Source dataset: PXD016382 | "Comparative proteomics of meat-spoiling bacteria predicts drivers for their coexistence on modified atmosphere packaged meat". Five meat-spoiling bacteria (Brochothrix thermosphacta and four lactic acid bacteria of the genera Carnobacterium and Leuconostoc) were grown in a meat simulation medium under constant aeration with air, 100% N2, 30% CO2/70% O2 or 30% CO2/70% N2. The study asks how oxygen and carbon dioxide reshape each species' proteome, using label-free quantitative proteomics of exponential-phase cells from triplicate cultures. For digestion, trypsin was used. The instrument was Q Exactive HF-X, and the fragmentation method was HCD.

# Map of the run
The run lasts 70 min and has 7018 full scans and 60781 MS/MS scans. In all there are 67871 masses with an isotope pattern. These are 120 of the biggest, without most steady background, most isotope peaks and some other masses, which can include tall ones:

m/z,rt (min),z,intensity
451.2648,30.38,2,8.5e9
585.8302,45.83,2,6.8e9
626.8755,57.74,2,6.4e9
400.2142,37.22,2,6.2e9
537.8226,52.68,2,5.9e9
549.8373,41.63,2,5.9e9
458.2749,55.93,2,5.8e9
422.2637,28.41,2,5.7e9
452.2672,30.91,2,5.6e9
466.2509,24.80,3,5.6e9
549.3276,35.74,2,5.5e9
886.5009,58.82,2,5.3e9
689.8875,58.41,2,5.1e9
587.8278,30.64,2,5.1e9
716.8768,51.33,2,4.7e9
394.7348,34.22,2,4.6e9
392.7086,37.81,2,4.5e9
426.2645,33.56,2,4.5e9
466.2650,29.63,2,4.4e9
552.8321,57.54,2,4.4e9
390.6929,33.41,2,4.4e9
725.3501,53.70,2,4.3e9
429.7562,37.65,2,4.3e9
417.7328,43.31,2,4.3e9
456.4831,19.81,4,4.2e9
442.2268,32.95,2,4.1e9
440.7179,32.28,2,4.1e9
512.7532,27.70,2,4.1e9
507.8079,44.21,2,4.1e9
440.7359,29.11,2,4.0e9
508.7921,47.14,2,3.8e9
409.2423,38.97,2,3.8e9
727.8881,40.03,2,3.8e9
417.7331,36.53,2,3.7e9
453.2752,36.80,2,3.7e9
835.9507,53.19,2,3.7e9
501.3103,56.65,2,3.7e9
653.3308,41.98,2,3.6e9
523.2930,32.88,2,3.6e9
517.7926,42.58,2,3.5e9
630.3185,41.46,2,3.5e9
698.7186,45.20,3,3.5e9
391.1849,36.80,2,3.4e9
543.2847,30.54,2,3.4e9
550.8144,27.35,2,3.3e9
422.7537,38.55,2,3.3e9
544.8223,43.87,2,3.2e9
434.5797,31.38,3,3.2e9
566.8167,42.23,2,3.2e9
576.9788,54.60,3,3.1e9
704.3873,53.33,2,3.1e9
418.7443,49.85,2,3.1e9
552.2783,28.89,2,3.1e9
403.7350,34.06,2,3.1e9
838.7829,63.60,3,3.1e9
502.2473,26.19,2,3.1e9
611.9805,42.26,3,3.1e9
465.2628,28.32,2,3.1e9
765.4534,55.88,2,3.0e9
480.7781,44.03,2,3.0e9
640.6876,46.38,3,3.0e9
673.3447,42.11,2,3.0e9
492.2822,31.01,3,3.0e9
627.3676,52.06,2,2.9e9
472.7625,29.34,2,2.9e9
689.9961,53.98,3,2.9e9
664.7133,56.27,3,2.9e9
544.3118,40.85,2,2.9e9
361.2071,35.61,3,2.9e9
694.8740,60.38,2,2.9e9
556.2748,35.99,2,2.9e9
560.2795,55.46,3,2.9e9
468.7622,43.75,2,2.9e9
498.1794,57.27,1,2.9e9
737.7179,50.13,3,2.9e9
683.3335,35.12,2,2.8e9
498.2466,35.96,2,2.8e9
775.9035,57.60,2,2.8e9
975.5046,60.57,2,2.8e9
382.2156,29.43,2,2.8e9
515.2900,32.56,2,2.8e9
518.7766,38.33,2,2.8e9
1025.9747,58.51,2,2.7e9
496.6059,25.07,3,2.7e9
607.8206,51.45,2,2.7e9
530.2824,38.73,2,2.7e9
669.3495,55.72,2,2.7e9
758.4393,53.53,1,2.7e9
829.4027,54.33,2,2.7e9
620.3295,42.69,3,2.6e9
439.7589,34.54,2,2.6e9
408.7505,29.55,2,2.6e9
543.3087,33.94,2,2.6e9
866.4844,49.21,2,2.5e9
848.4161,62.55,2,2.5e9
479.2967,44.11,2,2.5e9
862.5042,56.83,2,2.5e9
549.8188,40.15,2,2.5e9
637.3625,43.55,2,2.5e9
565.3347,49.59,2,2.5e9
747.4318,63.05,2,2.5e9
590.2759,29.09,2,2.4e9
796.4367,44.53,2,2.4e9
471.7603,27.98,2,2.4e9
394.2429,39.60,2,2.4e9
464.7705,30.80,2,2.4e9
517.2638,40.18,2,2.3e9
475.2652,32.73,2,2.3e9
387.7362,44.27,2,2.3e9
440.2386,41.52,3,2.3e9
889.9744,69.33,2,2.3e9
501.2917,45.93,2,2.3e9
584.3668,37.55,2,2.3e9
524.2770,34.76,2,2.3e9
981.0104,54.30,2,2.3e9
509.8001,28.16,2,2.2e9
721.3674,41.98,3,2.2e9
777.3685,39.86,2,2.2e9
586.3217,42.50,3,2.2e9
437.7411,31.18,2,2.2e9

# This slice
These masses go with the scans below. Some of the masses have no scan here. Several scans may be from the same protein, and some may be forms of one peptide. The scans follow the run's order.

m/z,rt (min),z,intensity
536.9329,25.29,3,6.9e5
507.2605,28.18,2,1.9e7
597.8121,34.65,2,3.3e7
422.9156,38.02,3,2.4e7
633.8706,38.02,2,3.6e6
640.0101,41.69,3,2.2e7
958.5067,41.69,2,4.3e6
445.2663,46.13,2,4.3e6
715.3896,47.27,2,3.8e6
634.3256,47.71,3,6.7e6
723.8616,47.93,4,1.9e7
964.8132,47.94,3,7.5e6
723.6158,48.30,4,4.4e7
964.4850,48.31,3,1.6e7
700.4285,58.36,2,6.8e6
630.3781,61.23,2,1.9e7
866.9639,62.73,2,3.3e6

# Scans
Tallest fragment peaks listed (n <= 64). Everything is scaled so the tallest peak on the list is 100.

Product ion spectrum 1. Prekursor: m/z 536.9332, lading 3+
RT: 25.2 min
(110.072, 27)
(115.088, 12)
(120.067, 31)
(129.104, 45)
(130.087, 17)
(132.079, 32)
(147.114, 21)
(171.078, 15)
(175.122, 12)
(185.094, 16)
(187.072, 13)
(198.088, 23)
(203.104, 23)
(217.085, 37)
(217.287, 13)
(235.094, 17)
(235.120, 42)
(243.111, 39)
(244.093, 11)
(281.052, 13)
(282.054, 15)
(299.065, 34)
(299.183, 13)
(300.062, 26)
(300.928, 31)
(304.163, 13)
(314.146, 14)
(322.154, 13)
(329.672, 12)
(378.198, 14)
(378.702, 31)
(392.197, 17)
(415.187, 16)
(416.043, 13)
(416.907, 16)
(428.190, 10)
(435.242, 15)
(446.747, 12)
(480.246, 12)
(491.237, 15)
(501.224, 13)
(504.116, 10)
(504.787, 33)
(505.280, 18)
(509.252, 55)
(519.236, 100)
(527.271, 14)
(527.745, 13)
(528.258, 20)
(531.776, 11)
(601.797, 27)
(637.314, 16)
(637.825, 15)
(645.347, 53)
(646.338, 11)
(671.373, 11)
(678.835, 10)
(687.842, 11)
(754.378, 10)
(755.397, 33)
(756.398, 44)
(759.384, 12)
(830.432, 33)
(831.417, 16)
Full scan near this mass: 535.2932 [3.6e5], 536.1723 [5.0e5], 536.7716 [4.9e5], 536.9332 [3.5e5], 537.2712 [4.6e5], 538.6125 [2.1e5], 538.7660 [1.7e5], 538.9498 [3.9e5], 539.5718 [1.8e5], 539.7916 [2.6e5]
First choice: KTQDHHIVQDATDT
Est. probability: 0.55
From: Divalent metal cation transporter MntH (mntH, A0AB35FXP4), if the peptide is right
Ions assigned:
(110.072, 27) Imm-H
(115.088, 12) ?
(120.067, 31) y1
(129.104, 45) ?
(130.087, 17) ?
(132.079, 32) ?
(147.114, 21) ?
(171.078, 15) ?
(175.122, 12) ?
(185.094, 16) ?
(187.072, 13) ?
(198.088, 23) ?
(203.104, 23) ?
(217.085, 37) y2-H2O
(217.287, 13) ?
(235.094, 17) y2
(235.120, 42) ?
(243.111, 39) ?
(244.093, 11) ?
(281.052, 13) ?
(282.054, 15) ?
(299.065, 34) ?
(299.183, 13) ?
(300.062, 26) ?
(300.928, 31) ?
(304.163, 13) ?
(314.146, 14) ?
(322.154, 13) ?
(329.672, 12) ?
(378.198, 14) ?
(378.702, 31) ?
(392.197, 17) ?
(415.187, 16) ?
(416.043, 13) ?
(416.907, 16) ?
(428.190, 10) ?
(435.242, 15) ?
(446.747, 12) ?
(480.246, 12) ?
(491.237, 15) y9-H2O^2
(501.224, 13) ?
(504.116, 10) ?
(504.787, 33) ?
(505.280, 18) ?
(509.252, 55) ?
(519.236, 100) ?
(527.271, 14) ?
(527.745, 13) ?
(528.258, 20) ?
(531.776, 11) ?
(601.797, 27) b10^2
(637.314, 16) b11^2
(637.825, 15) ?
(645.347, 53) ?
(646.338, 11) ?
(671.373, 11) ?
(678.835, 10) b12-H2O^2
(687.842, 11) b12^2
(754.378, 10) ?
(755.397, 33) ?
(756.398, 44) ?
(759.384, 12) ?
(830.432, 33) ?
(831.417, 16) ?

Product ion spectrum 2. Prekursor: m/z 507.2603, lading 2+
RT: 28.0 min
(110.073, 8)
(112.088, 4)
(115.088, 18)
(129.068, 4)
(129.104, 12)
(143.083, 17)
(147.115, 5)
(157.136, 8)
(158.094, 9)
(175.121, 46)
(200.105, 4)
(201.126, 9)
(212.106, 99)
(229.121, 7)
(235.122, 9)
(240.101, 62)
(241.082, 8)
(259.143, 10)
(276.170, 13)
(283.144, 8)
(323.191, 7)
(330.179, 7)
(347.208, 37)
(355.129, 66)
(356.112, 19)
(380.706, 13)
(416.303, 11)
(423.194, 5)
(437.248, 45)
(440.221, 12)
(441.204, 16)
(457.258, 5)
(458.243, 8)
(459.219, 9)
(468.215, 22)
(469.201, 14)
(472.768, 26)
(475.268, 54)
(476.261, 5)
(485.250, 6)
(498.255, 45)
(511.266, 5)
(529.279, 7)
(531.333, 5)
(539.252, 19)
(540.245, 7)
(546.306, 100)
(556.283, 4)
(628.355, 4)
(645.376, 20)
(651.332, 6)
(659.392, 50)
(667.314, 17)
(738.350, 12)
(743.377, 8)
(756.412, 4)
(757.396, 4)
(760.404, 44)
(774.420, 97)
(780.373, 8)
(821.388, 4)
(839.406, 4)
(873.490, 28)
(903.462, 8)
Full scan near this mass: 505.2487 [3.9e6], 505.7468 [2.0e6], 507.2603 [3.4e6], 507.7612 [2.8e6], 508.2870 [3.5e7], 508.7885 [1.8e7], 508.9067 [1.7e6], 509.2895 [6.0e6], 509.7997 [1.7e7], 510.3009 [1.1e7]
First choice: QE[-18.0106]DLAQATR
Est. probability: 0.75
From: Divalent metal cation transporter MntH (mntH, A0AB35FXP4), if the peptide is right
Ions assigned:
(110.073, 8) ?
(112.088, 4) Imm-R-NH3
(115.088, 18) ?
(129.068, 4) ?
(129.104, 12) ?
(143.083, 17) ?
(147.115, 5) ?
(157.136, 8) ?
(158.094, 9) y1-NH3
(175.121, 46) y1
(200.105, 4) AQ internal
(201.126, 9) DL-CO internal
(212.106, 99) a2
(229.121, 7) DL internal
(235.122, 9) ?
(240.101, 62) b2
(241.082, 8) ?
(259.143, 10) y2-NH3
(276.170, 13) y2
(283.144, 8) ?
(323.191, 7) ?
(330.179, 7) y3-NH3
(347.208, 37) y3
(355.129, 66) b3
(356.112, 19) ?
(380.706, 13) ?
(416.303, 11) ?
(423.194, 5) ?
(437.248, 45) ?
(440.221, 12) a4
(441.204, 16) ?
(457.258, 5) y4-H2O
(458.243, 8) y4-NH3
(459.219, 9) ?
(468.215, 22) b4
(469.201, 14) ?
(472.768, 26) ?
(475.268, 54) y4
(476.261, 5) ?
(485.250, 6) ?
(498.255, 45) precursor-H2O^2
(511.266, 5) ?
(529.279, 7) y5-NH3
(531.333, 5) ?
(539.252, 19) b5
(540.245, 7) ?
(546.306, 100) y5
(556.283, 4) ?
(628.355, 4) ?
(645.376, 20) ?
(651.332, 6) ?
(659.392, 50) y6
(667.314, 17) b6
(738.350, 12) b7
(743.377, 8) ?
(756.412, 4) y7-H2O
(757.396, 4) y7-NH3
(760.404, 44) ?
(774.420, 97) y7
(780.373, 8) ?
(821.388, 4) b8-H2O
(839.406, 4) b8
(873.490, 28) ?
(903.462, 8) ?

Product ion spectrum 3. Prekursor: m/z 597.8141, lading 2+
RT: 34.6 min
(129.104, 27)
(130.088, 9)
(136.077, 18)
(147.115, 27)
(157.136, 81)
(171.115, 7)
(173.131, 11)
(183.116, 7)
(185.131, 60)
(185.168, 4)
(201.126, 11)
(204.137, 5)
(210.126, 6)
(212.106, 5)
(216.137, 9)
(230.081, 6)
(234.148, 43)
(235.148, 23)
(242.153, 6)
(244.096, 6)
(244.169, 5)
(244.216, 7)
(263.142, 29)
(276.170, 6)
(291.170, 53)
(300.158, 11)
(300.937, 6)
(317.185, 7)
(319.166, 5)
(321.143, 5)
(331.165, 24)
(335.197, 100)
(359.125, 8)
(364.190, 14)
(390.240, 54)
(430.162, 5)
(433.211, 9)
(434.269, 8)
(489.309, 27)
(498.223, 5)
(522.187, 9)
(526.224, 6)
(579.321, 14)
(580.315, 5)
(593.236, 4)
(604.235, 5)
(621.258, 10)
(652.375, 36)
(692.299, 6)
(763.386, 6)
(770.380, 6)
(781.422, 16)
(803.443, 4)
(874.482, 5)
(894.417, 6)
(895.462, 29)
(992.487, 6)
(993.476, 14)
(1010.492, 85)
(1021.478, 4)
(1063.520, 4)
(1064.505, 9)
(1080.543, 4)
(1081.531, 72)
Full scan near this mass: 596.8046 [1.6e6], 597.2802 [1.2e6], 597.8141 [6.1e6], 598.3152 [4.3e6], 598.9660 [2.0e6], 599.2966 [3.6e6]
First choice: IADNEYVVGSK
Est. probability: 0.99
From: GntR family transcriptional regulator (KIJ07_03270, A0ABS7V326)
Ions assigned:
(129.104, 27) y1-H2O
(130.088, 9) y1-NH3
(136.077, 18) Imm-Y
(147.115, 27) y1
(157.136, 81) a2
(171.115, 7) ?
(173.131, 11) ?
(183.116, 7) ?
(185.131, 60) b2
(185.168, 4) ?
(201.126, 11) ?
(204.137, 5) ?
(210.126, 6) ?
(212.106, 5) ?
(216.137, 9) y2-H2O
(230.081, 6) DN internal
(234.148, 43) y2
(235.148, 23) YV-CO internal
(242.153, 6) ?
(244.096, 6) NE internal
(244.169, 5) ?
(244.216, 7) ?
(263.142, 29) YV internal
(276.170, 6) ?
(291.170, 53) y3
(300.158, 11) b3
(300.937, 6) ?
(317.185, 7) ?
(319.166, 5) ?
(321.143, 5) ?
(331.165, 24) ?
(335.197, 100) ?
(359.125, 8) DNE internal
(364.190, 14) ?
(390.240, 54) y4
(430.162, 5) ADNE internal
(433.211, 9) ?
(434.269, 8) ?
(489.309, 27) y5
(498.223, 5) ?
(522.187, 9) DNEY internal
(526.224, 6) b5-NH3
(579.321, 14) ?
(580.315, 5) ?
(593.236, 4) ?
(604.235, 5) ?
(621.258, 10) ?
(652.375, 36) y6
(692.299, 6) ?
(763.386, 6) ?
(770.380, 6) ?
(781.422, 16) y7
(803.443, 4) ?
(874.482, 5) ?
(894.417, 6) ?
(895.462, 29) y8
(992.487, 6) y9-H2O
(993.476, 14) ?
(1010.492, 85) y9
(1021.478, 4) ?
(1063.520, 4) y10-H2O
(1064.505, 9) y10-NH3
(1080.543, 4) ?
(1081.531, 72) y10

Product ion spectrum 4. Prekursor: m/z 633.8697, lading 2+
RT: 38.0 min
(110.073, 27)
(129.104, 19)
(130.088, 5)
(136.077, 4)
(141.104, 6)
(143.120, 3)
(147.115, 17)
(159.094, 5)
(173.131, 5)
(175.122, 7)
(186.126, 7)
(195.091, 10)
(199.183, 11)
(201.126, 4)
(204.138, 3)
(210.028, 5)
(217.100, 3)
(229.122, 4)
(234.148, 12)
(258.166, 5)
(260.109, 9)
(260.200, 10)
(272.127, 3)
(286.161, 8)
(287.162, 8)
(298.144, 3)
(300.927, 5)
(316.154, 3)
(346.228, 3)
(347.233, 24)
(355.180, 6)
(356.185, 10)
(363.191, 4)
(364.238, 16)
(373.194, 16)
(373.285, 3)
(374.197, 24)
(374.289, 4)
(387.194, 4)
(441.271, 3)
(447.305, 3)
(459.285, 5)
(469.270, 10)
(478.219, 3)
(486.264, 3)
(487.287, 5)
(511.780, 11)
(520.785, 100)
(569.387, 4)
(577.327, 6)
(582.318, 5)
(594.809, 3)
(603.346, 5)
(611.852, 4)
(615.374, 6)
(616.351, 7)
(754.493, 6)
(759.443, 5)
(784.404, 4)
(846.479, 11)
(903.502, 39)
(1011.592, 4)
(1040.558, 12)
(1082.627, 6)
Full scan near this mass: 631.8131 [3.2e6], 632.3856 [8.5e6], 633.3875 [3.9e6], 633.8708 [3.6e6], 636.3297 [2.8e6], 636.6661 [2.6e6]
First choice: LIHGSGVEVLSR
Est. probability: 0.99
From: GntR family transcriptional regulator (KIJ07_03270, A0ABS7V326)
Ions assigned:
(110.073, 27) Imm-H
(129.104, 19) ?
(130.088, 5) ?
(136.077, 4) ?
(141.104, 6) ?
(143.120, 3) ?
(147.115, 17) ?
(159.094, 5) ?
(173.131, 5) LS-CO internal
(175.122, 7) y1
(186.126, 7) ?
(195.091, 10) HG internal
(199.183, 11) a2
(201.126, 4) LS internal
(204.138, 3) ?
(210.028, 5) ?
(217.100, 3) ?
(229.122, 4) VE internal
(234.148, 12) ?
(258.166, 5) ?
(260.109, 9) ?
(260.200, 10) ?
(272.127, 3) ?
(286.161, 8) ?
(287.162, 8) ?
(298.144, 3) ?
(300.927, 5) ?
(316.154, 3) ?
(346.228, 3) b3-H2O
(347.233, 24) ?
(355.180, 6) ?
(356.185, 10) ?
(363.191, 4) ?
(364.238, 16) b3
(373.194, 16) ?
(373.285, 3) ?
(374.197, 24) ?
(374.289, 4) ?
(387.194, 4) ?
(441.271, 3) ?
(447.305, 3) ?
(459.285, 5) ?
(469.270, 10) ?
(478.219, 3) ?
(486.264, 3) ?
(487.287, 5) ?
(511.780, 11) y10-H2O^2
(520.785, 100) y10^2
(569.387, 4) ?
(577.327, 6) y11^2
(582.318, 5) ?
(594.809, 3) ?
(603.346, 5) y5
(611.852, 4) ?
(615.374, 6) ?
(616.351, 7) ?
(754.493, 6) ?
(759.443, 5) y7
(784.404, 4) ?
(846.479, 11) y8
(903.502, 39) y9
(1011.592, 4) ?
(1040.558, 12) y10
(1082.627, 6) ?

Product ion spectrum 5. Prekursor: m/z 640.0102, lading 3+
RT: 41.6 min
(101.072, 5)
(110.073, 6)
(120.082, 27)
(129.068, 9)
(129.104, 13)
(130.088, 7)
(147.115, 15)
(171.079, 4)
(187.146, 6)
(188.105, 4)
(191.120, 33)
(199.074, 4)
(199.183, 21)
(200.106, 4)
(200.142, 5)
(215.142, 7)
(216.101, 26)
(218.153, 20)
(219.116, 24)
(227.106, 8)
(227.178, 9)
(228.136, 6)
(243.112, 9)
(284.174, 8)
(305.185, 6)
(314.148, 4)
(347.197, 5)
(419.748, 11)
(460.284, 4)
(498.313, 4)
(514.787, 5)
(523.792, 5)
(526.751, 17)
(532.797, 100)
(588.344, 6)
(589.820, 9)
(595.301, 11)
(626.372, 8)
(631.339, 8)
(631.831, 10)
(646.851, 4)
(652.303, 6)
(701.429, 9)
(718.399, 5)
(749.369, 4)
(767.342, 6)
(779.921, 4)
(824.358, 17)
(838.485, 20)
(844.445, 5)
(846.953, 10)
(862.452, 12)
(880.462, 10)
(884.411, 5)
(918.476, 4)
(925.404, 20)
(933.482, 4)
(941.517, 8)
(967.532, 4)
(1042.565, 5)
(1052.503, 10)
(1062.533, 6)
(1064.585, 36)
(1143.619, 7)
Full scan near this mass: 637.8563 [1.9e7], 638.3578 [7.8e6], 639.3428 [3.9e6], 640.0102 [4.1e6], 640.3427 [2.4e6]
First choice: AFLNQAQTTSDIQTIHK at M+2
Est. probability: 0.95
From: GntR family transcriptional regulator (KIJ07_03270, A0ABS7V326)
Ions assigned:
(101.072, 5) Imm-Q
(110.073, 6) Imm-H
(120.082, 27) Imm-F
(129.068, 9) ?
(129.104, 13) y1-H2O
(130.088, 7) y1-NH3
(147.115, 15) y1
(171.079, 4) ?
(187.146, 6) ?
(188.105, 4) ?
(191.120, 33) a2
(199.074, 4) ?
(199.183, 21) ?
(200.106, 4) ?
(200.142, 5) ?
(215.142, 7) ?
(216.101, 26) ?
(218.153, 20) ?
(219.116, 24) b2
(227.106, 8) ?
(227.178, 9) ?
(228.136, 6) ?
(243.112, 9) ?
(284.174, 8) y2
(305.185, 6) ?
(314.148, 4) NQA internal
(347.197, 5) ?
(419.748, 11) ?
(460.284, 4) ?
(498.313, 4) y4
(514.787, 5) ?
(523.792, 5) ?
(526.751, 17) ?
(532.797, 100) ?
(588.344, 6) ?
(589.820, 9) ?
(595.301, 11) ?
(626.372, 8) y5
(631.339, 8) ?
(631.831, 10) ?
(646.851, 4) ?
(652.303, 6) ?
(701.429, 9) ?
(718.399, 5) ?
(749.369, 4) ?
(767.342, 6) ?
(779.921, 4) ?
(824.358, 17) ?
(838.485, 20) ?
(844.445, 5) ?
(846.953, 10) ?
(862.452, 12) ?
(880.462, 10) ?
(884.411, 5) ?
(918.476, 4) ?
(925.404, 20) ?
(933.482, 4) ?
(941.517, 8) y8
(967.532, 4) ?
(1042.565, 5) y9
(1052.503, 10) ?
(1062.533, 6) b10
(1064.585, 36) ?
(1143.619, 7) y10

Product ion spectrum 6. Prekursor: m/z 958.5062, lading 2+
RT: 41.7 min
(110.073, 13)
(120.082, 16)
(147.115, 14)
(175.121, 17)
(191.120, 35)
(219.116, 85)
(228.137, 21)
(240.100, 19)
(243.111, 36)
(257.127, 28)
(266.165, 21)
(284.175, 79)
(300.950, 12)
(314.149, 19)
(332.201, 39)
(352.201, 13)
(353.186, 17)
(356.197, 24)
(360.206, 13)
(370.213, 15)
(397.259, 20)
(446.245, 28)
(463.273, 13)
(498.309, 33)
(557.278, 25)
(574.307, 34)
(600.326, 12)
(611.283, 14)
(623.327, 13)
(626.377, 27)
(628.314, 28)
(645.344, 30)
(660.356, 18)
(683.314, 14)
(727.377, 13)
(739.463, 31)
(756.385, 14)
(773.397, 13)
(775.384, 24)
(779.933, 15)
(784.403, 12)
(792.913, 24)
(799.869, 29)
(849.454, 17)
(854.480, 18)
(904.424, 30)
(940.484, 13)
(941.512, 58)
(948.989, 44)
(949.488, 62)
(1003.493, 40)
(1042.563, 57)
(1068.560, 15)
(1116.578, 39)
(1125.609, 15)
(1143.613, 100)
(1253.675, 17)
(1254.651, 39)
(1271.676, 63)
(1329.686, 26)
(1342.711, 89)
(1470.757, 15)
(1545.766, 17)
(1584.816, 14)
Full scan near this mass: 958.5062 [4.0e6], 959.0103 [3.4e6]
First choice: AFLNQAQTTSDIQTIHK
Est. probability: 0.99
From: GntR family transcriptional regulator (KIJ07_03270, A0ABS7V326)
Ions assigned:
(110.073, 13) Imm-H
(120.082, 16) Imm-F
(147.115, 14) y1
(175.121, 17) ?
(191.120, 35) a2
(219.116, 85) b2
(228.137, 21) LN internal
(240.100, 19) ?
(243.111, 36) NQ internal
(257.127, 28) ?
(266.165, 21) y2-H2O
(284.175, 79) y2
(300.950, 12) ?
(314.149, 19) NQA internal
(332.201, 39) b3
(352.201, 13) TIH internal
(353.186, 17) ?
(356.197, 24) LNQ internal
(360.206, 13) ?
(370.213, 15) ?
(397.259, 20) y3
(446.245, 28) b4
(463.273, 13) ?
(498.309, 33) y4
(557.278, 25) b5-NH3
(574.307, 34) b5
(600.326, 12) ?
(611.283, 14) ?
(623.327, 13) ?
(626.377, 27) ?
(628.314, 28) b6-NH3
(645.344, 30) b6
(660.356, 18) ?
(683.314, 14) ?
(727.377, 13) y13-NH3^2
(739.463, 31) ?
(756.385, 14) ?
(773.397, 13) b7
(775.384, 24) ?
(779.933, 15) ?
(784.403, 12) y14-NH3^2
(792.913, 24) y14^2
(799.869, 29) ?
(849.454, 17) y15^2
(854.480, 18) y7
(904.424, 30) ?
(940.484, 13) ?
(941.512, 58) y8
(948.989, 44) ?
(949.488, 62) ?
(1003.493, 40) ?
(1042.563, 57) y9
(1068.560, 15) ?
(1116.578, 39) ?
(1125.609, 15) y10-H2O
(1143.613, 100) y10
(1253.675, 17) ?
(1254.651, 39) y11-NH3
(1271.676, 63) y11
(1329.686, 26) ?
(1342.711, 89) y12
(1470.757, 15) ?
(1545.766, 17) ?
(1584.816, 14) y14
Apparently also in the isolation window: QQLSEGGVIVEDTAQGQR, 2+, precursor 957.99. Ions: 175.121 y1 | 257.127 b2 | 360.206 y3 | 370.213 b3 | 904.424 y8 | 1003.493 y9 | 1116.578 y10 | 1329.686 y13 | 1545.766 y15

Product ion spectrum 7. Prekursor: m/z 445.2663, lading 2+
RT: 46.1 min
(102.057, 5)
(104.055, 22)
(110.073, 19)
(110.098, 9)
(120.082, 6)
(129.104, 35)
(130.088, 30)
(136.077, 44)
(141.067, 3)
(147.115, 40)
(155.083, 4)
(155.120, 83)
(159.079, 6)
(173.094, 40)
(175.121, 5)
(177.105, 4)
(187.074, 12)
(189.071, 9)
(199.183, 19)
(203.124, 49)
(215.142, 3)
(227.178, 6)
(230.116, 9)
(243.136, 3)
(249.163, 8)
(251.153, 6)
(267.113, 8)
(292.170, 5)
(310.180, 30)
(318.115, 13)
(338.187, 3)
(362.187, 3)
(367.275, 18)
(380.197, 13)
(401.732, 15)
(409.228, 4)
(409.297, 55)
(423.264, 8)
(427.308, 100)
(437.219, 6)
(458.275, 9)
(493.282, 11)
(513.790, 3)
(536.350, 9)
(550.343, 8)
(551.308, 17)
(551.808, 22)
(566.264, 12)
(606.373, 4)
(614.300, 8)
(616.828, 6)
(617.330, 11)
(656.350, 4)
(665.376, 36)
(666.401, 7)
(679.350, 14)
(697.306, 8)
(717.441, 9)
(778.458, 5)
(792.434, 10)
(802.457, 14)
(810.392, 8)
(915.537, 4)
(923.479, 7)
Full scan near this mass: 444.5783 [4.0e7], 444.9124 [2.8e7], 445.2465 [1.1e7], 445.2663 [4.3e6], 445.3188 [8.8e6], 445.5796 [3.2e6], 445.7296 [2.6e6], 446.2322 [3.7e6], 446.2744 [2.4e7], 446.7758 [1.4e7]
First choice: unidentified

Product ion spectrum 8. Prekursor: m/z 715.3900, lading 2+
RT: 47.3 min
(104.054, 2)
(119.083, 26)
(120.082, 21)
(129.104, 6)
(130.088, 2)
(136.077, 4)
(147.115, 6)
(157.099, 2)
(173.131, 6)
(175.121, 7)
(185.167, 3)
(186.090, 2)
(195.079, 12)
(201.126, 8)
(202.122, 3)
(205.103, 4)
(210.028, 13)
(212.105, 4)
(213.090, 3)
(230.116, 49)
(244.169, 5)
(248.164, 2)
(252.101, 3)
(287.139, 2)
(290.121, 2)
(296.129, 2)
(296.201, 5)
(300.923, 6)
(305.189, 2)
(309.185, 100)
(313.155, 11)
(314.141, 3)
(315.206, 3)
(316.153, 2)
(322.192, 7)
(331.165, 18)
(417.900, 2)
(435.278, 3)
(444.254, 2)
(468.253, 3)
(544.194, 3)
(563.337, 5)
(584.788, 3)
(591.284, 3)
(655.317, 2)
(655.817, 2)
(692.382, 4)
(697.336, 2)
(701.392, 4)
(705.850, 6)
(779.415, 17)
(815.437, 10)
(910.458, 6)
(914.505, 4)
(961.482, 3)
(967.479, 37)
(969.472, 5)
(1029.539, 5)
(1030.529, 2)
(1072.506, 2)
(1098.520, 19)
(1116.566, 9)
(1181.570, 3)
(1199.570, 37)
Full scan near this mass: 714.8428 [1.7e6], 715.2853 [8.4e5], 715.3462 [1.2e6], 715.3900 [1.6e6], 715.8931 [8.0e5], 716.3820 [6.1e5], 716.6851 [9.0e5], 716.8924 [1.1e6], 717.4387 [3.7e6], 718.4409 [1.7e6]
First choice: LSLSDVNGSIEAPK
Est. probability: 0.99
From: Divalent metal cation transporter MntH (mntH, A0AB35FXP4)
Ions assigned:
(104.054, 2) ?
(119.083, 26) ?
(120.082, 21) ?
(129.104, 6) y1-H2O
(130.088, 2) y1-NH3
(136.077, 4) ?
(147.115, 6) y1
(157.099, 2) ?
(173.131, 6) a2
(175.121, 7) ?
(185.167, 3) ?
(186.090, 2) ?
(195.079, 12) ?
(201.126, 8) b2
(202.122, 3) ?
(205.103, 4) ?
(210.028, 13) ?
(212.105, 4) ?
(213.090, 3) ?
(230.116, 49) ?
(244.169, 5) y2
(248.164, 2) ?
(252.101, 3) ?
(287.139, 2) ?
(290.121, 2) ?
(296.129, 2) ?
(296.201, 5) b3-H2O
(300.923, 6) ?
(305.189, 2) ?
(309.185, 100) ?
(313.155, 11) ?
(314.141, 3) ?
(315.206, 3) y3
(316.153, 2) ?
(322.192, 7) ?
(331.165, 18) ?
(417.900, 2) ?
(435.278, 3) ?
(444.254, 2) y4
(468.253, 3) ?
(544.194, 3) ?
(563.337, 5) ?
(584.788, 3) ?
(591.284, 3) ?
(655.317, 2) ?
(655.817, 2) ?
(692.382, 4) ?
(697.336, 2) ?
(701.392, 4) y7
(705.850, 6) ?
(779.415, 17) ?
(815.437, 10) y8
(910.458, 6) ?
(914.505, 4) y9
(961.482, 3) ?
(967.479, 37) ?
(969.472, 5) ?
(1029.539, 5) y10
(1030.529, 2) ?
(1072.506, 2) ?
(1098.520, 19) ?
(1116.566, 9) y11
(1181.570, 3) ?
(1199.570, 37) ?

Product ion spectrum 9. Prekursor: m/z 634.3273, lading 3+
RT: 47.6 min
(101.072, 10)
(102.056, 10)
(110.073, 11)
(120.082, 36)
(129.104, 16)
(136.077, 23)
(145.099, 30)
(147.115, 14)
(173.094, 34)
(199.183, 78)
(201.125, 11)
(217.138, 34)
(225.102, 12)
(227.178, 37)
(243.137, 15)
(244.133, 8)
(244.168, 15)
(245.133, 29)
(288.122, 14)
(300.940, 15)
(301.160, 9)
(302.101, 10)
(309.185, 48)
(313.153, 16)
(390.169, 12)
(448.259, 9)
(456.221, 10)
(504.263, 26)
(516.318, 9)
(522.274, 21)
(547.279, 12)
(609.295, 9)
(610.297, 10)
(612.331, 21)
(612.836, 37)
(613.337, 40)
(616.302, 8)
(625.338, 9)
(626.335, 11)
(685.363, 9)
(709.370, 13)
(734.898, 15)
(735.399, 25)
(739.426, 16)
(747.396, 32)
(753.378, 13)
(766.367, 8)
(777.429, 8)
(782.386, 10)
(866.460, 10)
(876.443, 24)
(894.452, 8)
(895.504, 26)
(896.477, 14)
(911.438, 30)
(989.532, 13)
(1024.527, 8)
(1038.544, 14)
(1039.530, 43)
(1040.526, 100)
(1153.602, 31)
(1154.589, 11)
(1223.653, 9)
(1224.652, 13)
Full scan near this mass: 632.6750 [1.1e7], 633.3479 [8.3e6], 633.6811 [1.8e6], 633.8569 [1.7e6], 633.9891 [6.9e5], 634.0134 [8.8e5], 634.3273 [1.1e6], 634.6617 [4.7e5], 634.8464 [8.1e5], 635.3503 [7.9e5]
First choice: HSPLSPYELELSTDSPK at M+1
Est. probability: 0.99
From: GntR family transcriptional regulator (KIJ07_03270, A0ABS7V326)
Ions assigned:
(101.072, 10) ?
(102.056, 10) Imm-E
(110.073, 11) Imm-H
(120.082, 36) ?
(129.104, 16) y1-H2O
(136.077, 23) Imm-Y
(145.099, 30) ?
(147.115, 14) y1
(173.094, 34) ?
(199.183, 78) ?
(201.125, 11) ?
(217.138, 34) ?
(225.102, 12) b2
(227.178, 37) ?
(243.137, 15) ?
(244.133, 8) ?
(244.168, 15) y2
(245.133, 29) ?
(288.122, 14) ?
(300.940, 15) ?
(301.160, 9) b6-H2O^2
(302.101, 10) ?
(309.185, 48) ?
(313.153, 16) ?
(390.169, 12) PYE internal
(448.259, 9) ?
(456.221, 10) b8^2
(504.263, 26) b5-H2O
(516.318, 9) ?
(522.274, 21) b5
(547.279, 12) y5
(609.295, 9) ?
(610.297, 10) ?
(612.331, 21) ?
(612.836, 37) ?
(613.337, 40) ?
(616.302, 8) y6-H2O
(625.338, 9) ?
(626.335, 11) ?
(685.363, 9) ?
(709.370, 13) ?
(734.898, 15) ?
(735.399, 25) ?
(739.426, 16) ?
(747.396, 32) y7
(753.378, 13) ?
(766.367, 8) ?
(777.429, 8) ?
(782.386, 10) b7
(866.460, 10) ?
(876.443, 24) y8
(894.452, 8) ?
(895.504, 26) ?
(896.477, 14) ?
(911.438, 30) b8
(989.532, 13) y9
(1024.527, 8) b9
(1038.544, 14) ?
(1039.530, 43) ?
(1040.526, 100) ?
(1153.602, 31) ?
(1154.589, 11) ?
(1223.653, 9) ?
(1224.652, 13) ?

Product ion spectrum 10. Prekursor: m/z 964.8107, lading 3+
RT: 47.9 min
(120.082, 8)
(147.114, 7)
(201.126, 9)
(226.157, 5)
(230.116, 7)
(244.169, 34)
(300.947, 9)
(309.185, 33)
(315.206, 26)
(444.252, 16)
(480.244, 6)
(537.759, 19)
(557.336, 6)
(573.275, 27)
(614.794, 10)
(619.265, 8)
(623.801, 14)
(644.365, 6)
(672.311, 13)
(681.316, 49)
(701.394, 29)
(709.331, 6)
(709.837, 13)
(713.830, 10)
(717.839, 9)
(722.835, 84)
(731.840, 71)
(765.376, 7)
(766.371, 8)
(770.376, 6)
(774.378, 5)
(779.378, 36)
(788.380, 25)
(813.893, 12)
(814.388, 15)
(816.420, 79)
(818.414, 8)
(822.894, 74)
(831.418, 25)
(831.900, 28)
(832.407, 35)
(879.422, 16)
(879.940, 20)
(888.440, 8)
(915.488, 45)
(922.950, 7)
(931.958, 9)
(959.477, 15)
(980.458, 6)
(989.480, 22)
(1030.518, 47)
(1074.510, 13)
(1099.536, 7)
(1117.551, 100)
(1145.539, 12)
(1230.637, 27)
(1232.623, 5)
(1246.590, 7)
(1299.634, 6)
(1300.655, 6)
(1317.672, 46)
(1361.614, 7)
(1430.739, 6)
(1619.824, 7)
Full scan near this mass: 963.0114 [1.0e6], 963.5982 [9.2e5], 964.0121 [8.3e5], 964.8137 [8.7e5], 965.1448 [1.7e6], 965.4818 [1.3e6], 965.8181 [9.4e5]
Relative to scan 8, this peptide measures about 1462.64 Da heavier. The peaks in common include scan 8's y1, y2, y3, y4 and y7.
First choice: TQDHHIVQDATDTLSLSDVN[+0.9840]GSIEAPK
Est. probability: 0.99
From: Divalent metal cation transporter MntH (mntH, A0AB35FXP4)
Ions assigned:
(120.082, 8) ?
(147.114, 7) y1
(201.126, 9) LS internal
(226.157, 5) y2-H2O
(230.116, 7) b2
(244.169, 34) y2
(300.947, 9) ?
(309.185, 33) ?
(315.206, 26) y3
(444.252, 16) y4
(480.244, 6) b8^2
(537.759, 19) b9^2
(557.336, 6) y5
(573.275, 27) b10^2
(614.794, 10) b11-H2O^2
(619.265, 8) b5
(623.801, 14) b11^2
(644.365, 6) y6
(672.311, 13) b12-H2O^2
(681.316, 49) b12^2
(701.394, 29) y7
(709.331, 6) ?
(709.837, 13) ?
(713.830, 10) ?
(717.839, 9) ?
(722.835, 84) b13-H2O^2
(731.840, 71) b13^2
(765.376, 7) ?
(766.371, 8) ?
(770.376, 6) ?
(774.378, 5) ?
(779.378, 36) b14-H2O^2
(788.380, 25) b14^2
(813.893, 12) ?
(814.388, 15) b7-NH3
(816.420, 79) y8
(818.414, 8) ?
(822.894, 74) b15-H2O^2
(831.418, 25) b7
(831.900, 28) b15^2
(832.407, 35) b15^2 13C
(879.422, 16) ?
(879.940, 20) b16-NH3^2
(888.440, 8) b16^2
(915.488, 45) y9
(922.950, 7) b17-H2O^2
(931.958, 9) b17^2
(959.477, 15) b8
(980.458, 6) b18-H2O^2
(989.480, 22) b18^2
(1030.518, 47) y10
(1074.510, 13) b9
(1099.536, 7) y11-H2O
(1117.551, 100) y11
(1145.539, 12) b10
(1230.637, 27) y12
(1232.623, 5) ?
(1246.590, 7) b11
(1299.634, 6) ?
(1300.655, 6) y13-NH3
(1317.672, 46) y13
(1361.614, 7) b12
(1430.739, 6) y14
(1619.824, 7) ?

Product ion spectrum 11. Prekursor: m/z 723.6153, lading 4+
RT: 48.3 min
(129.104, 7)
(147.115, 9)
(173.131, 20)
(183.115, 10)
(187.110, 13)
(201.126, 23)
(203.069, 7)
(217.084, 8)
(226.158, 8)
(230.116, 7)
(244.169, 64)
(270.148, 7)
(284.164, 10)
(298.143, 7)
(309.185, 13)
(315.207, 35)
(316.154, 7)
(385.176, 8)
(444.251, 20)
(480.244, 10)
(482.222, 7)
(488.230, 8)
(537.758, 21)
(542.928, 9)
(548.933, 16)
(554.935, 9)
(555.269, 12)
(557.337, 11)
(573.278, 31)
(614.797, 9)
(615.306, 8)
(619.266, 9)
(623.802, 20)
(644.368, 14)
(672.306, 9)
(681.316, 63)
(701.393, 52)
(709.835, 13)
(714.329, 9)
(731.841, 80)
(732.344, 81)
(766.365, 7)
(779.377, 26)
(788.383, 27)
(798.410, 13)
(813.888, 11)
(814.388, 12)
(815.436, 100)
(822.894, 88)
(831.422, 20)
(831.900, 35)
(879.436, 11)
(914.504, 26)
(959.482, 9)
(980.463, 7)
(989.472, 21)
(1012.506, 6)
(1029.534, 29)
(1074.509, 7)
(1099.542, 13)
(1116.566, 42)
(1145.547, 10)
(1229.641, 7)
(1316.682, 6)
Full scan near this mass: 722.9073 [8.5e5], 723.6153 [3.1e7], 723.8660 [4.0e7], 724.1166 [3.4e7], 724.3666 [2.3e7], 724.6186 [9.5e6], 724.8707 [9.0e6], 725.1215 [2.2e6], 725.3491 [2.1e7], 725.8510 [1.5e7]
Relative to scan 10, the neutral mass is about 0.98 Da lighter. The peaks in common include that scan's b18^2, y1, y2, y3, y4, y5, y6 and y7. Moved by the same mass: that scan's y8 to 815.436, y9 to 914.504, y10 to 1029.534, y11 to 1116.566, y12 to 1229.641.
First choice: TQDHHIVQDATDTLSLSDVNGSIEAPK
Est. probability: 0.99
From: Divalent metal cation transporter MntH (mntH, A0AB35FXP4)
Ions assigned:
(129.104, 7) y1-H2O
(147.115, 9) y1
(173.131, 20) LS-CO internal
(183.115, 10) LS-H2O internal
(187.110, 13) ?
(201.126, 23) LS internal
(203.069, 7) SD internal
(217.084, 8) TD internal
(226.158, 8) y2-H2O
(230.116, 7) b2
(244.169, 64) y2
(270.148, 7) ?
(284.164, 10) ?
(298.143, 7) EAP internal
(309.185, 13) ?
(315.207, 35) y3
(316.154, 7) LSD internal
(385.176, 8) ?
(444.251, 20) y4
(480.244, 10) b8^2
(482.222, 7) ?
(488.230, 8) b13^3
(537.758, 21) b9^2
(542.928, 9) ?
(548.933, 16) ?
(554.935, 9) b15^3
(555.269, 12) b15^3 13C
(557.337, 11) y5
(573.278, 31) b10^2
(614.797, 9) b11-H2O^2
(615.306, 8) ?
(619.266, 9) b5
(623.802, 20) b11^2
(644.368, 14) y6
(672.306, 9) b12-H2O^2
(681.316, 63) b12^2
(701.393, 52) y7
(709.835, 13) ?
(714.329, 9) ?
(731.841, 80) b13^2
(732.344, 81) b13^2 13C
(766.365, 7) ?
(779.377, 26) b14-H2O^2
(788.383, 27) b14^2
(798.410, 13) y8-NH3
(813.888, 11) ?
(814.388, 12) b7-NH3
(815.436, 100) y8
(822.894, 88) b15-H2O^2
(831.422, 20) b7
(831.900, 35) b15^2
(879.436, 11) b16-H2O^2
(914.504, 26) y9
(959.482, 9) b8
(980.463, 7) b18-H2O^2
(989.472, 21) b18^2
(1012.506, 6) y10-NH3
(1029.534, 29) y10
(1074.509, 7) b9
(1099.542, 13) y11-NH3
(1116.566, 42) y11
(1145.547, 10) b10
(1229.641, 7) y12
(1316.682, 6) y13

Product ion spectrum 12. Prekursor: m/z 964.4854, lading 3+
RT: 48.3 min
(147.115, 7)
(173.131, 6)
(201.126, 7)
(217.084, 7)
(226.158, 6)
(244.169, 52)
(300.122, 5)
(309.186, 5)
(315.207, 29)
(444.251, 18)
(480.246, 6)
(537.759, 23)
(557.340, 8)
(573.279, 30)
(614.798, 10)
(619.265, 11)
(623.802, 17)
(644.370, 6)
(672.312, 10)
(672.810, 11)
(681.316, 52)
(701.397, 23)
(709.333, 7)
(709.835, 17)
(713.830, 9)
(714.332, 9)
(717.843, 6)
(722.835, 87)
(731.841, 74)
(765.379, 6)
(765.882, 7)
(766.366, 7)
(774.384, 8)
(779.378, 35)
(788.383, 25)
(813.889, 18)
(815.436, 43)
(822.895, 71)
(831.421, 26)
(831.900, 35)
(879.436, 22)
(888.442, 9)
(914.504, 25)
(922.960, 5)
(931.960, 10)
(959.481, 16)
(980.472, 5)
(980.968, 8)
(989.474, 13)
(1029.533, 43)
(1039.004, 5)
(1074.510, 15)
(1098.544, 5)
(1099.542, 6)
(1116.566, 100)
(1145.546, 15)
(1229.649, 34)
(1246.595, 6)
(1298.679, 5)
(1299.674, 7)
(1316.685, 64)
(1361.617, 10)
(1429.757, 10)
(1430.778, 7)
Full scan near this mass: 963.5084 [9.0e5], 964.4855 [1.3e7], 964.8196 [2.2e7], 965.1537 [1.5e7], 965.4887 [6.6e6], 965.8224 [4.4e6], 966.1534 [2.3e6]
The same neutral mass as scan 11, at another charge and at about the same time. Shared peaks include scan 11's y6, y7, y8, y9, y10, y11, y12 and y13.
First choice: TQDHHIVQDATDTLSLSDVNGSIEAPK
Est. probability: 0.99
From: Divalent metal cation transporter MntH (mntH, A0AB35FXP4)
Ions assigned:
(147.115, 7) y1
(173.131, 6) LS-CO internal
(201.126, 7) LS internal
(217.084, 7) TD internal
(226.158, 6) y2-H2O
(244.169, 52) y2
(300.122, 5) ?
(309.186, 5) ?
(315.207, 29) y3
(444.251, 18) y4
(480.246, 6) b8^2
(537.759, 23) b9^2
(557.340, 8) y5
(573.279, 30) b10^2
(614.798, 10) b11-H2O^2
(619.265, 11) b5
(623.802, 17) b11^2
(644.370, 6) y6
(672.312, 10) b12-H2O^2
(672.810, 11) b12-H2O^2 13C
(681.316, 52) b12^2
(701.397, 23) y7
(709.333, 7) ?
(709.835, 17) ?
(713.830, 9) ?
(714.332, 9) ?
(717.843, 6) ?
(722.835, 87) b13-H2O^2
(731.841, 74) b13^2
(765.379, 6) ?
(765.882, 7) ?
(766.366, 7) ?
(774.384, 8) ?
(779.378, 35) b14-H2O^2
(788.383, 25) b14^2
(813.889, 18) ?
(815.436, 43) y8
(822.895, 71) b15-H2O^2
(831.421, 26) b7
(831.900, 35) b15^2
(879.436, 22) b16-H2O^2
(888.442, 9) b16^2
(914.504, 25) y9
(922.960, 5) b17-H2O^2
(931.960, 10) b17^2
(959.481, 16) b8
(980.472, 5) b18-H2O^2
(980.968, 8) b18-NH3^2
(989.474, 13) b18^2
(1029.533, 43) y10
(1039.004, 5) b19^2
(1074.510, 15) b9
(1098.544, 5) ?
(1099.542, 6) y11-NH3
(1116.566, 100) y11
(1145.546, 15) b10
(1229.649, 34) y12
(1246.595, 6) b11
(1298.679, 5) y13-H2O
(1299.674, 7) y13-H2O 13C
(1316.685, 64) y13
(1361.617, 10) b12
(1429.757, 10) ?
(1430.778, 7) ?

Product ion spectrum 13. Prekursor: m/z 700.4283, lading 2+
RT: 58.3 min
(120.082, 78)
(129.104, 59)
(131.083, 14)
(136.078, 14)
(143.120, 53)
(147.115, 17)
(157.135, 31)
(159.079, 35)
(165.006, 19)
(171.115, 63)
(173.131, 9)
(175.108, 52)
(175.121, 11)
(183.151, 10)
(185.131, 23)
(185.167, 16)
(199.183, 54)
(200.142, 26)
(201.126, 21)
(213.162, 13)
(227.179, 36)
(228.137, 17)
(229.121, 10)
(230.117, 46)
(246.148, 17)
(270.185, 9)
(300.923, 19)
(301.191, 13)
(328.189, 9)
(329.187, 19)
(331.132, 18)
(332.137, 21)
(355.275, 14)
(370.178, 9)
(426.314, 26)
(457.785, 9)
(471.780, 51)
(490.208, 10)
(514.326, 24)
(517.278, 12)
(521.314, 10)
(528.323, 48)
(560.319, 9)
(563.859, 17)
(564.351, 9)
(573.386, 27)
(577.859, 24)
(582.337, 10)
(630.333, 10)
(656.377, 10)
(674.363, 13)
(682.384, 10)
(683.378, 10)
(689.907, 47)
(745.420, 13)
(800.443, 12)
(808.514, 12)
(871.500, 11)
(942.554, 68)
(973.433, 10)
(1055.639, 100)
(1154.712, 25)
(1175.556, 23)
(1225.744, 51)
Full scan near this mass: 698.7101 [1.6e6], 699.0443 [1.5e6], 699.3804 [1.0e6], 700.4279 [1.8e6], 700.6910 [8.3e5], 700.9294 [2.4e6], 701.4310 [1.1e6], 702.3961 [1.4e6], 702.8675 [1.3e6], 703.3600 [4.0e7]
First choice: KLLAFSGPGALVAVG
Est. probability: 0.99
From: Divalent metal cation transporter MntH (mntH, A0AB35FXP4)
Ions assigned:
(120.082, 78) Imm-F
(129.104, 59) ?
(131.083, 14) ?
(136.078, 14) ?
(143.120, 53) ?
(147.115, 17) ?
(157.135, 31) ?
(159.079, 35) ?
(165.006, 19) ?
(171.115, 63) ?
(173.131, 9) ?
(175.108, 52) y2
(175.121, 11) ?
(183.151, 10) ?
(185.131, 23) ?
(185.167, 16) ?
(199.183, 54) ?
(200.142, 26) ?
(201.126, 21) ?
(213.162, 13) ?
(227.179, 36) ?
(228.137, 17) y3-H2O
(229.121, 10) ?
(230.117, 46) ?
(246.148, 17) y3
(270.185, 9) VAV internal
(300.923, 19) ?
(301.191, 13) ?
(328.189, 9) ?
(329.187, 19) ?
(331.132, 18) ?
(332.137, 21) ?
(355.275, 14) b3
(370.178, 9) ?
(426.314, 26) b4
(457.785, 9) ?
(471.780, 51) b10^2
(490.208, 10) ?
(514.326, 24) ?
(517.278, 12) ?
(521.314, 10) ?
(528.323, 48) b11^2
(560.319, 9) ?
(563.859, 17) ?
(564.351, 9) ?
(573.386, 27) b5
(577.859, 24) b12^2
(582.337, 10) ?
(630.333, 10) ?
(656.377, 10) ?
(674.363, 13) ?
(682.384, 10) ?
(683.378, 10) ?
(689.907, 47) ?
(745.420, 13) ?
(800.443, 12) ?
(808.514, 12) ?
(871.500, 11) ?
(942.554, 68) b10
(973.433, 10) ?
(1055.639, 100) b11
(1154.712, 25) b12
(1175.556, 23) ?
(1225.744, 51) b13

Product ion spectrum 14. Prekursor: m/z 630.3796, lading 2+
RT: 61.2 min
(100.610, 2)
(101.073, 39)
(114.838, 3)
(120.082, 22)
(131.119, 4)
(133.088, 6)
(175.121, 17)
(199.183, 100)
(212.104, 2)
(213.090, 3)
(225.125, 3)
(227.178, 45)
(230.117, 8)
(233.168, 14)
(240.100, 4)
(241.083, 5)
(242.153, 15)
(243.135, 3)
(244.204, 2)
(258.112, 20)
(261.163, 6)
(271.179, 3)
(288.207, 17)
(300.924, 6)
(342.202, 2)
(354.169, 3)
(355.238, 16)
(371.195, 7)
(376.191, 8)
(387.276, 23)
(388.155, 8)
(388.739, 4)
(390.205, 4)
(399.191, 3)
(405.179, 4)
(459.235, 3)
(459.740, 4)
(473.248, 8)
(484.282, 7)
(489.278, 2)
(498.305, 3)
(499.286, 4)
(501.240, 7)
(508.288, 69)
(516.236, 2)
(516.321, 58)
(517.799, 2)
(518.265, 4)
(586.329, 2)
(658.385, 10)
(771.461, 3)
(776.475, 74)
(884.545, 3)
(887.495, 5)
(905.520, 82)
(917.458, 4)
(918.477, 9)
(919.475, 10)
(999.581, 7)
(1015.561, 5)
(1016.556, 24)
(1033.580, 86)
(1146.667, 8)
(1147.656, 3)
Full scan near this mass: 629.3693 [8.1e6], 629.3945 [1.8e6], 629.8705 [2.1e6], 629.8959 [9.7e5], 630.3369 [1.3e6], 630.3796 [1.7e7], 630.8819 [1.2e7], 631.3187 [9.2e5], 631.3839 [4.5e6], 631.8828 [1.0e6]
First choice: LLQEFIEVLR
Est. probability: 0.99
From: TetR/AcrR family transcriptional regulator (KII88_00650, A0AB35FWJ1)
Ions assigned:
(100.610, 2) ?
(101.073, 39) Imm-Q
(114.838, 3) ?
(120.082, 22) Imm-F
(131.119, 4) ?
(133.088, 6) ?
(175.121, 17) y1
(199.183, 100) a2
(212.104, 2) ?
(213.090, 3) ?
(225.125, 3) IE-H2O internal
(227.178, 45) b2
(230.117, 8) QE-CO internal
(233.168, 14) ?
(240.100, 4) QE-H2O internal
(241.083, 5) ?
(242.153, 15) LQ internal
(243.135, 3) IE internal
(244.204, 2) ?
(258.112, 20) QE internal
(261.163, 6) ?
(271.179, 3) y2-NH3
(288.207, 17) y2
(300.924, 6) ?
(342.202, 2) ?
(354.169, 3) ?
(355.238, 16) b3
(371.195, 7) LQE internal
(376.191, 8) ?
(387.276, 23) y3
(388.155, 8) ?
(388.739, 4) y6^2
(390.205, 4) EFI internal
(399.191, 3) ?
(405.179, 4) QEF internal
(459.235, 3) ?
(459.740, 4) ?
(473.248, 8) ?
(484.282, 7) b4
(489.278, 2) ?
(498.305, 3) y4-H2O
(499.286, 4) ?
(501.240, 7) ?
(508.288, 69) y8-H2O^2
(516.236, 2) ?
(516.321, 58) y4
(517.799, 2) ?
(518.265, 4) LQEF internal
(586.329, 2) ?
(658.385, 10) ?
(771.461, 3) ?
(776.475, 74) y6
(884.545, 3) ?
(887.495, 5) ?
(905.520, 82) y7
(917.458, 4) ?
(918.477, 9) ?
(919.475, 10) ?
(999.581, 7) ?
(1015.561, 5) y8-H2O
(1016.556, 24) y8-NH3
(1033.580, 86) y8
(1146.667, 8) y9
(1147.656, 3) ?
Apparently also in the isolation window: FLDIIPDVSIK, 2+, precursor 630.37. Ions: 261.163 b2 | 376.191 b3 | 489.278 b4 | 658.385 y6 | 999.581 y9

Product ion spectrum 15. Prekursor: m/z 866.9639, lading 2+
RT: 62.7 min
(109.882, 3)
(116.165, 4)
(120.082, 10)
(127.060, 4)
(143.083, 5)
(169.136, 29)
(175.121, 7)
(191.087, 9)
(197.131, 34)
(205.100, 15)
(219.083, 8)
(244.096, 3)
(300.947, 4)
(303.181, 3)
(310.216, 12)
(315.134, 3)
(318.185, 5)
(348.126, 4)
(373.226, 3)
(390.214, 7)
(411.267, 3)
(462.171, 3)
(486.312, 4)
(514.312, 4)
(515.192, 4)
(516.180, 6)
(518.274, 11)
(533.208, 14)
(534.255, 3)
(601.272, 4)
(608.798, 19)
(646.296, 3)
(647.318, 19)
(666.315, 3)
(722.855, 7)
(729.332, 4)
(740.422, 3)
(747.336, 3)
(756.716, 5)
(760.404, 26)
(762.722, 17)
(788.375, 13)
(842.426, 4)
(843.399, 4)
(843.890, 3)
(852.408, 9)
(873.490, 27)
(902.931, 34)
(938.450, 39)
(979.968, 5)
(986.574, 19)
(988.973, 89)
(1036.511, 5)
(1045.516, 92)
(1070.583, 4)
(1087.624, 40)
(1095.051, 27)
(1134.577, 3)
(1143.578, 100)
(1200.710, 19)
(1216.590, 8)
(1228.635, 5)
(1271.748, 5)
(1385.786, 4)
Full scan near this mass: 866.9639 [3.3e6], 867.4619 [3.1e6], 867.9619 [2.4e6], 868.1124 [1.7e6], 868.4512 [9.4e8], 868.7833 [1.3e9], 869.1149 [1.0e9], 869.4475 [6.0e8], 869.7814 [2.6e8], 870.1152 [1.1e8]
First choice: SMENALTLLLEQSQR
Est. probability: 0.99
From: GntR family transcriptional regulator (KIJ07_03270, A0ABS7V326)
Ions assigned:
(109.882, 3) ?
(116.165, 4) ?
(120.082, 10) ?
(127.060, 4) ?
(143.083, 5) ?
(169.136, 29) ?
(175.121, 7) y1
(191.087, 9) a2
(197.131, 34) ?
(205.100, 15) ?
(219.083, 8) b2
(244.096, 3) ?
(300.947, 4) ?
(303.181, 3) y2
(310.216, 12) ?
(315.134, 3) ENA internal
(318.185, 5) ?
(348.126, 4) b3
(373.226, 3) ?
(390.214, 7) y3
(411.267, 3) ?
(462.171, 3) b4
(486.312, 4) ?
(514.312, 4) ?
(515.192, 4) b5-H2O
(516.180, 6) b5-NH3
(518.274, 11) y4
(533.208, 14) b5
(534.255, 3) ?
(601.272, 4) ?
(608.798, 19) ?
(646.296, 3) b6
(647.318, 19) y5
(666.315, 3) ?
(722.855, 7) ?
(729.332, 4) b7-H2O
(740.422, 3) ?
(747.336, 3) b7
(756.716, 5) ?
(760.404, 26) y6
(762.722, 17) ?
(788.375, 13) ?
(842.426, 4) ?
(843.399, 4) b8-NH3
(843.890, 3) ?
(852.408, 9) ?
(873.490, 27) y7
(902.931, 34) ?
(938.450, 39) ?
(979.968, 5) ?
(986.574, 19) y8
(988.973, 89) ?
(1036.511, 5) ?
(1045.516, 92) ?
(1070.583, 4) ?
(1087.624, 40) y9
(1095.051, 27) ?
(1134.577, 3) ?
(1143.578, 100) ?
(1200.710, 19) y10
(1216.590, 8) ?
(1228.635, 5) ?
(1271.748, 5) y11
(1385.786, 4) y12

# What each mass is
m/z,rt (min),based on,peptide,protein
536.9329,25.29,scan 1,KTQDHHIVQDATDT (uncertain),"mntH, if the peptide is right"
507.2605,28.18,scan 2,QE[-18.0106]DLAQATR (uncertain),"mntH, if the peptide is right"
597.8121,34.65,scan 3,IADNEYVVGSK,GntR family transcriptional regulator (A0ABS7V326)
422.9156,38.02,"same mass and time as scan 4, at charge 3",LIHGSGVEVLSR,GntR family transcriptional regulator (A0ABS7V326)
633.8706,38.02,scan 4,LIHGSGVEVLSR,GntR family transcriptional regulator (A0ABS7V326)
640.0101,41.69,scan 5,AFLNQAQTTSDIQTIHK at M+2,GntR family transcriptional regulator (A0ABS7V326)
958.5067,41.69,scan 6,AFLNQAQTTSDIQTIHK,GntR family transcriptional regulator (A0ABS7V326)
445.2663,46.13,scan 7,unassigned,-
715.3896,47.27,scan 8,LSLSDVNGSIEAPK,mntH
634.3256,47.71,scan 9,HSPLSPYELELSTDSPK at M+1,GntR family transcriptional regulator (A0ABS7V326)
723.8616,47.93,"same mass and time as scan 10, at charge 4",TQDHHIVQDATDTLSLSDVN[+0.9840]GSIEAPK,mntH
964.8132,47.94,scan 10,TQDHHIVQDATDTLSLSDVN[+0.9840]GSIEAPK,mntH
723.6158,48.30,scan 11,TQDHHIVQDATDTLSLSDVNGSIEAPK,mntH
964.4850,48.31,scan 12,TQDHHIVQDATDTLSLSDVNGSIEAPK,mntH
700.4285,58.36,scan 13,KLLAFSGPGALVAVG,mntH
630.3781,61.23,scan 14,LLQEFIEVLR,TetR/AcrR family transcriptional regulator (A0AB35FWJ1)
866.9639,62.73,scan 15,SMENALTLLLEQSQR,GntR family transcriptional regulator (A0ABS7V326)

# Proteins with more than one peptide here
- Scans 3, 4, 5, 6, 9 and 15: 5 peptides of GntR family transcriptional regulator (KIJ07_03270, A0ABS7V326). These scans cover residues 20-30, 63-74, 79-95, 110-124 and 128-144 of its 206 residues.
- Scans 8, 10, 11, 12 and 13: 3 peptides of Divalent metal cation transporter MntH (mntH, A0AB35FXP4). These scans cover residues 7-33 and 40-54 of its 463 residues. Scans 1 and 2 may belong here too.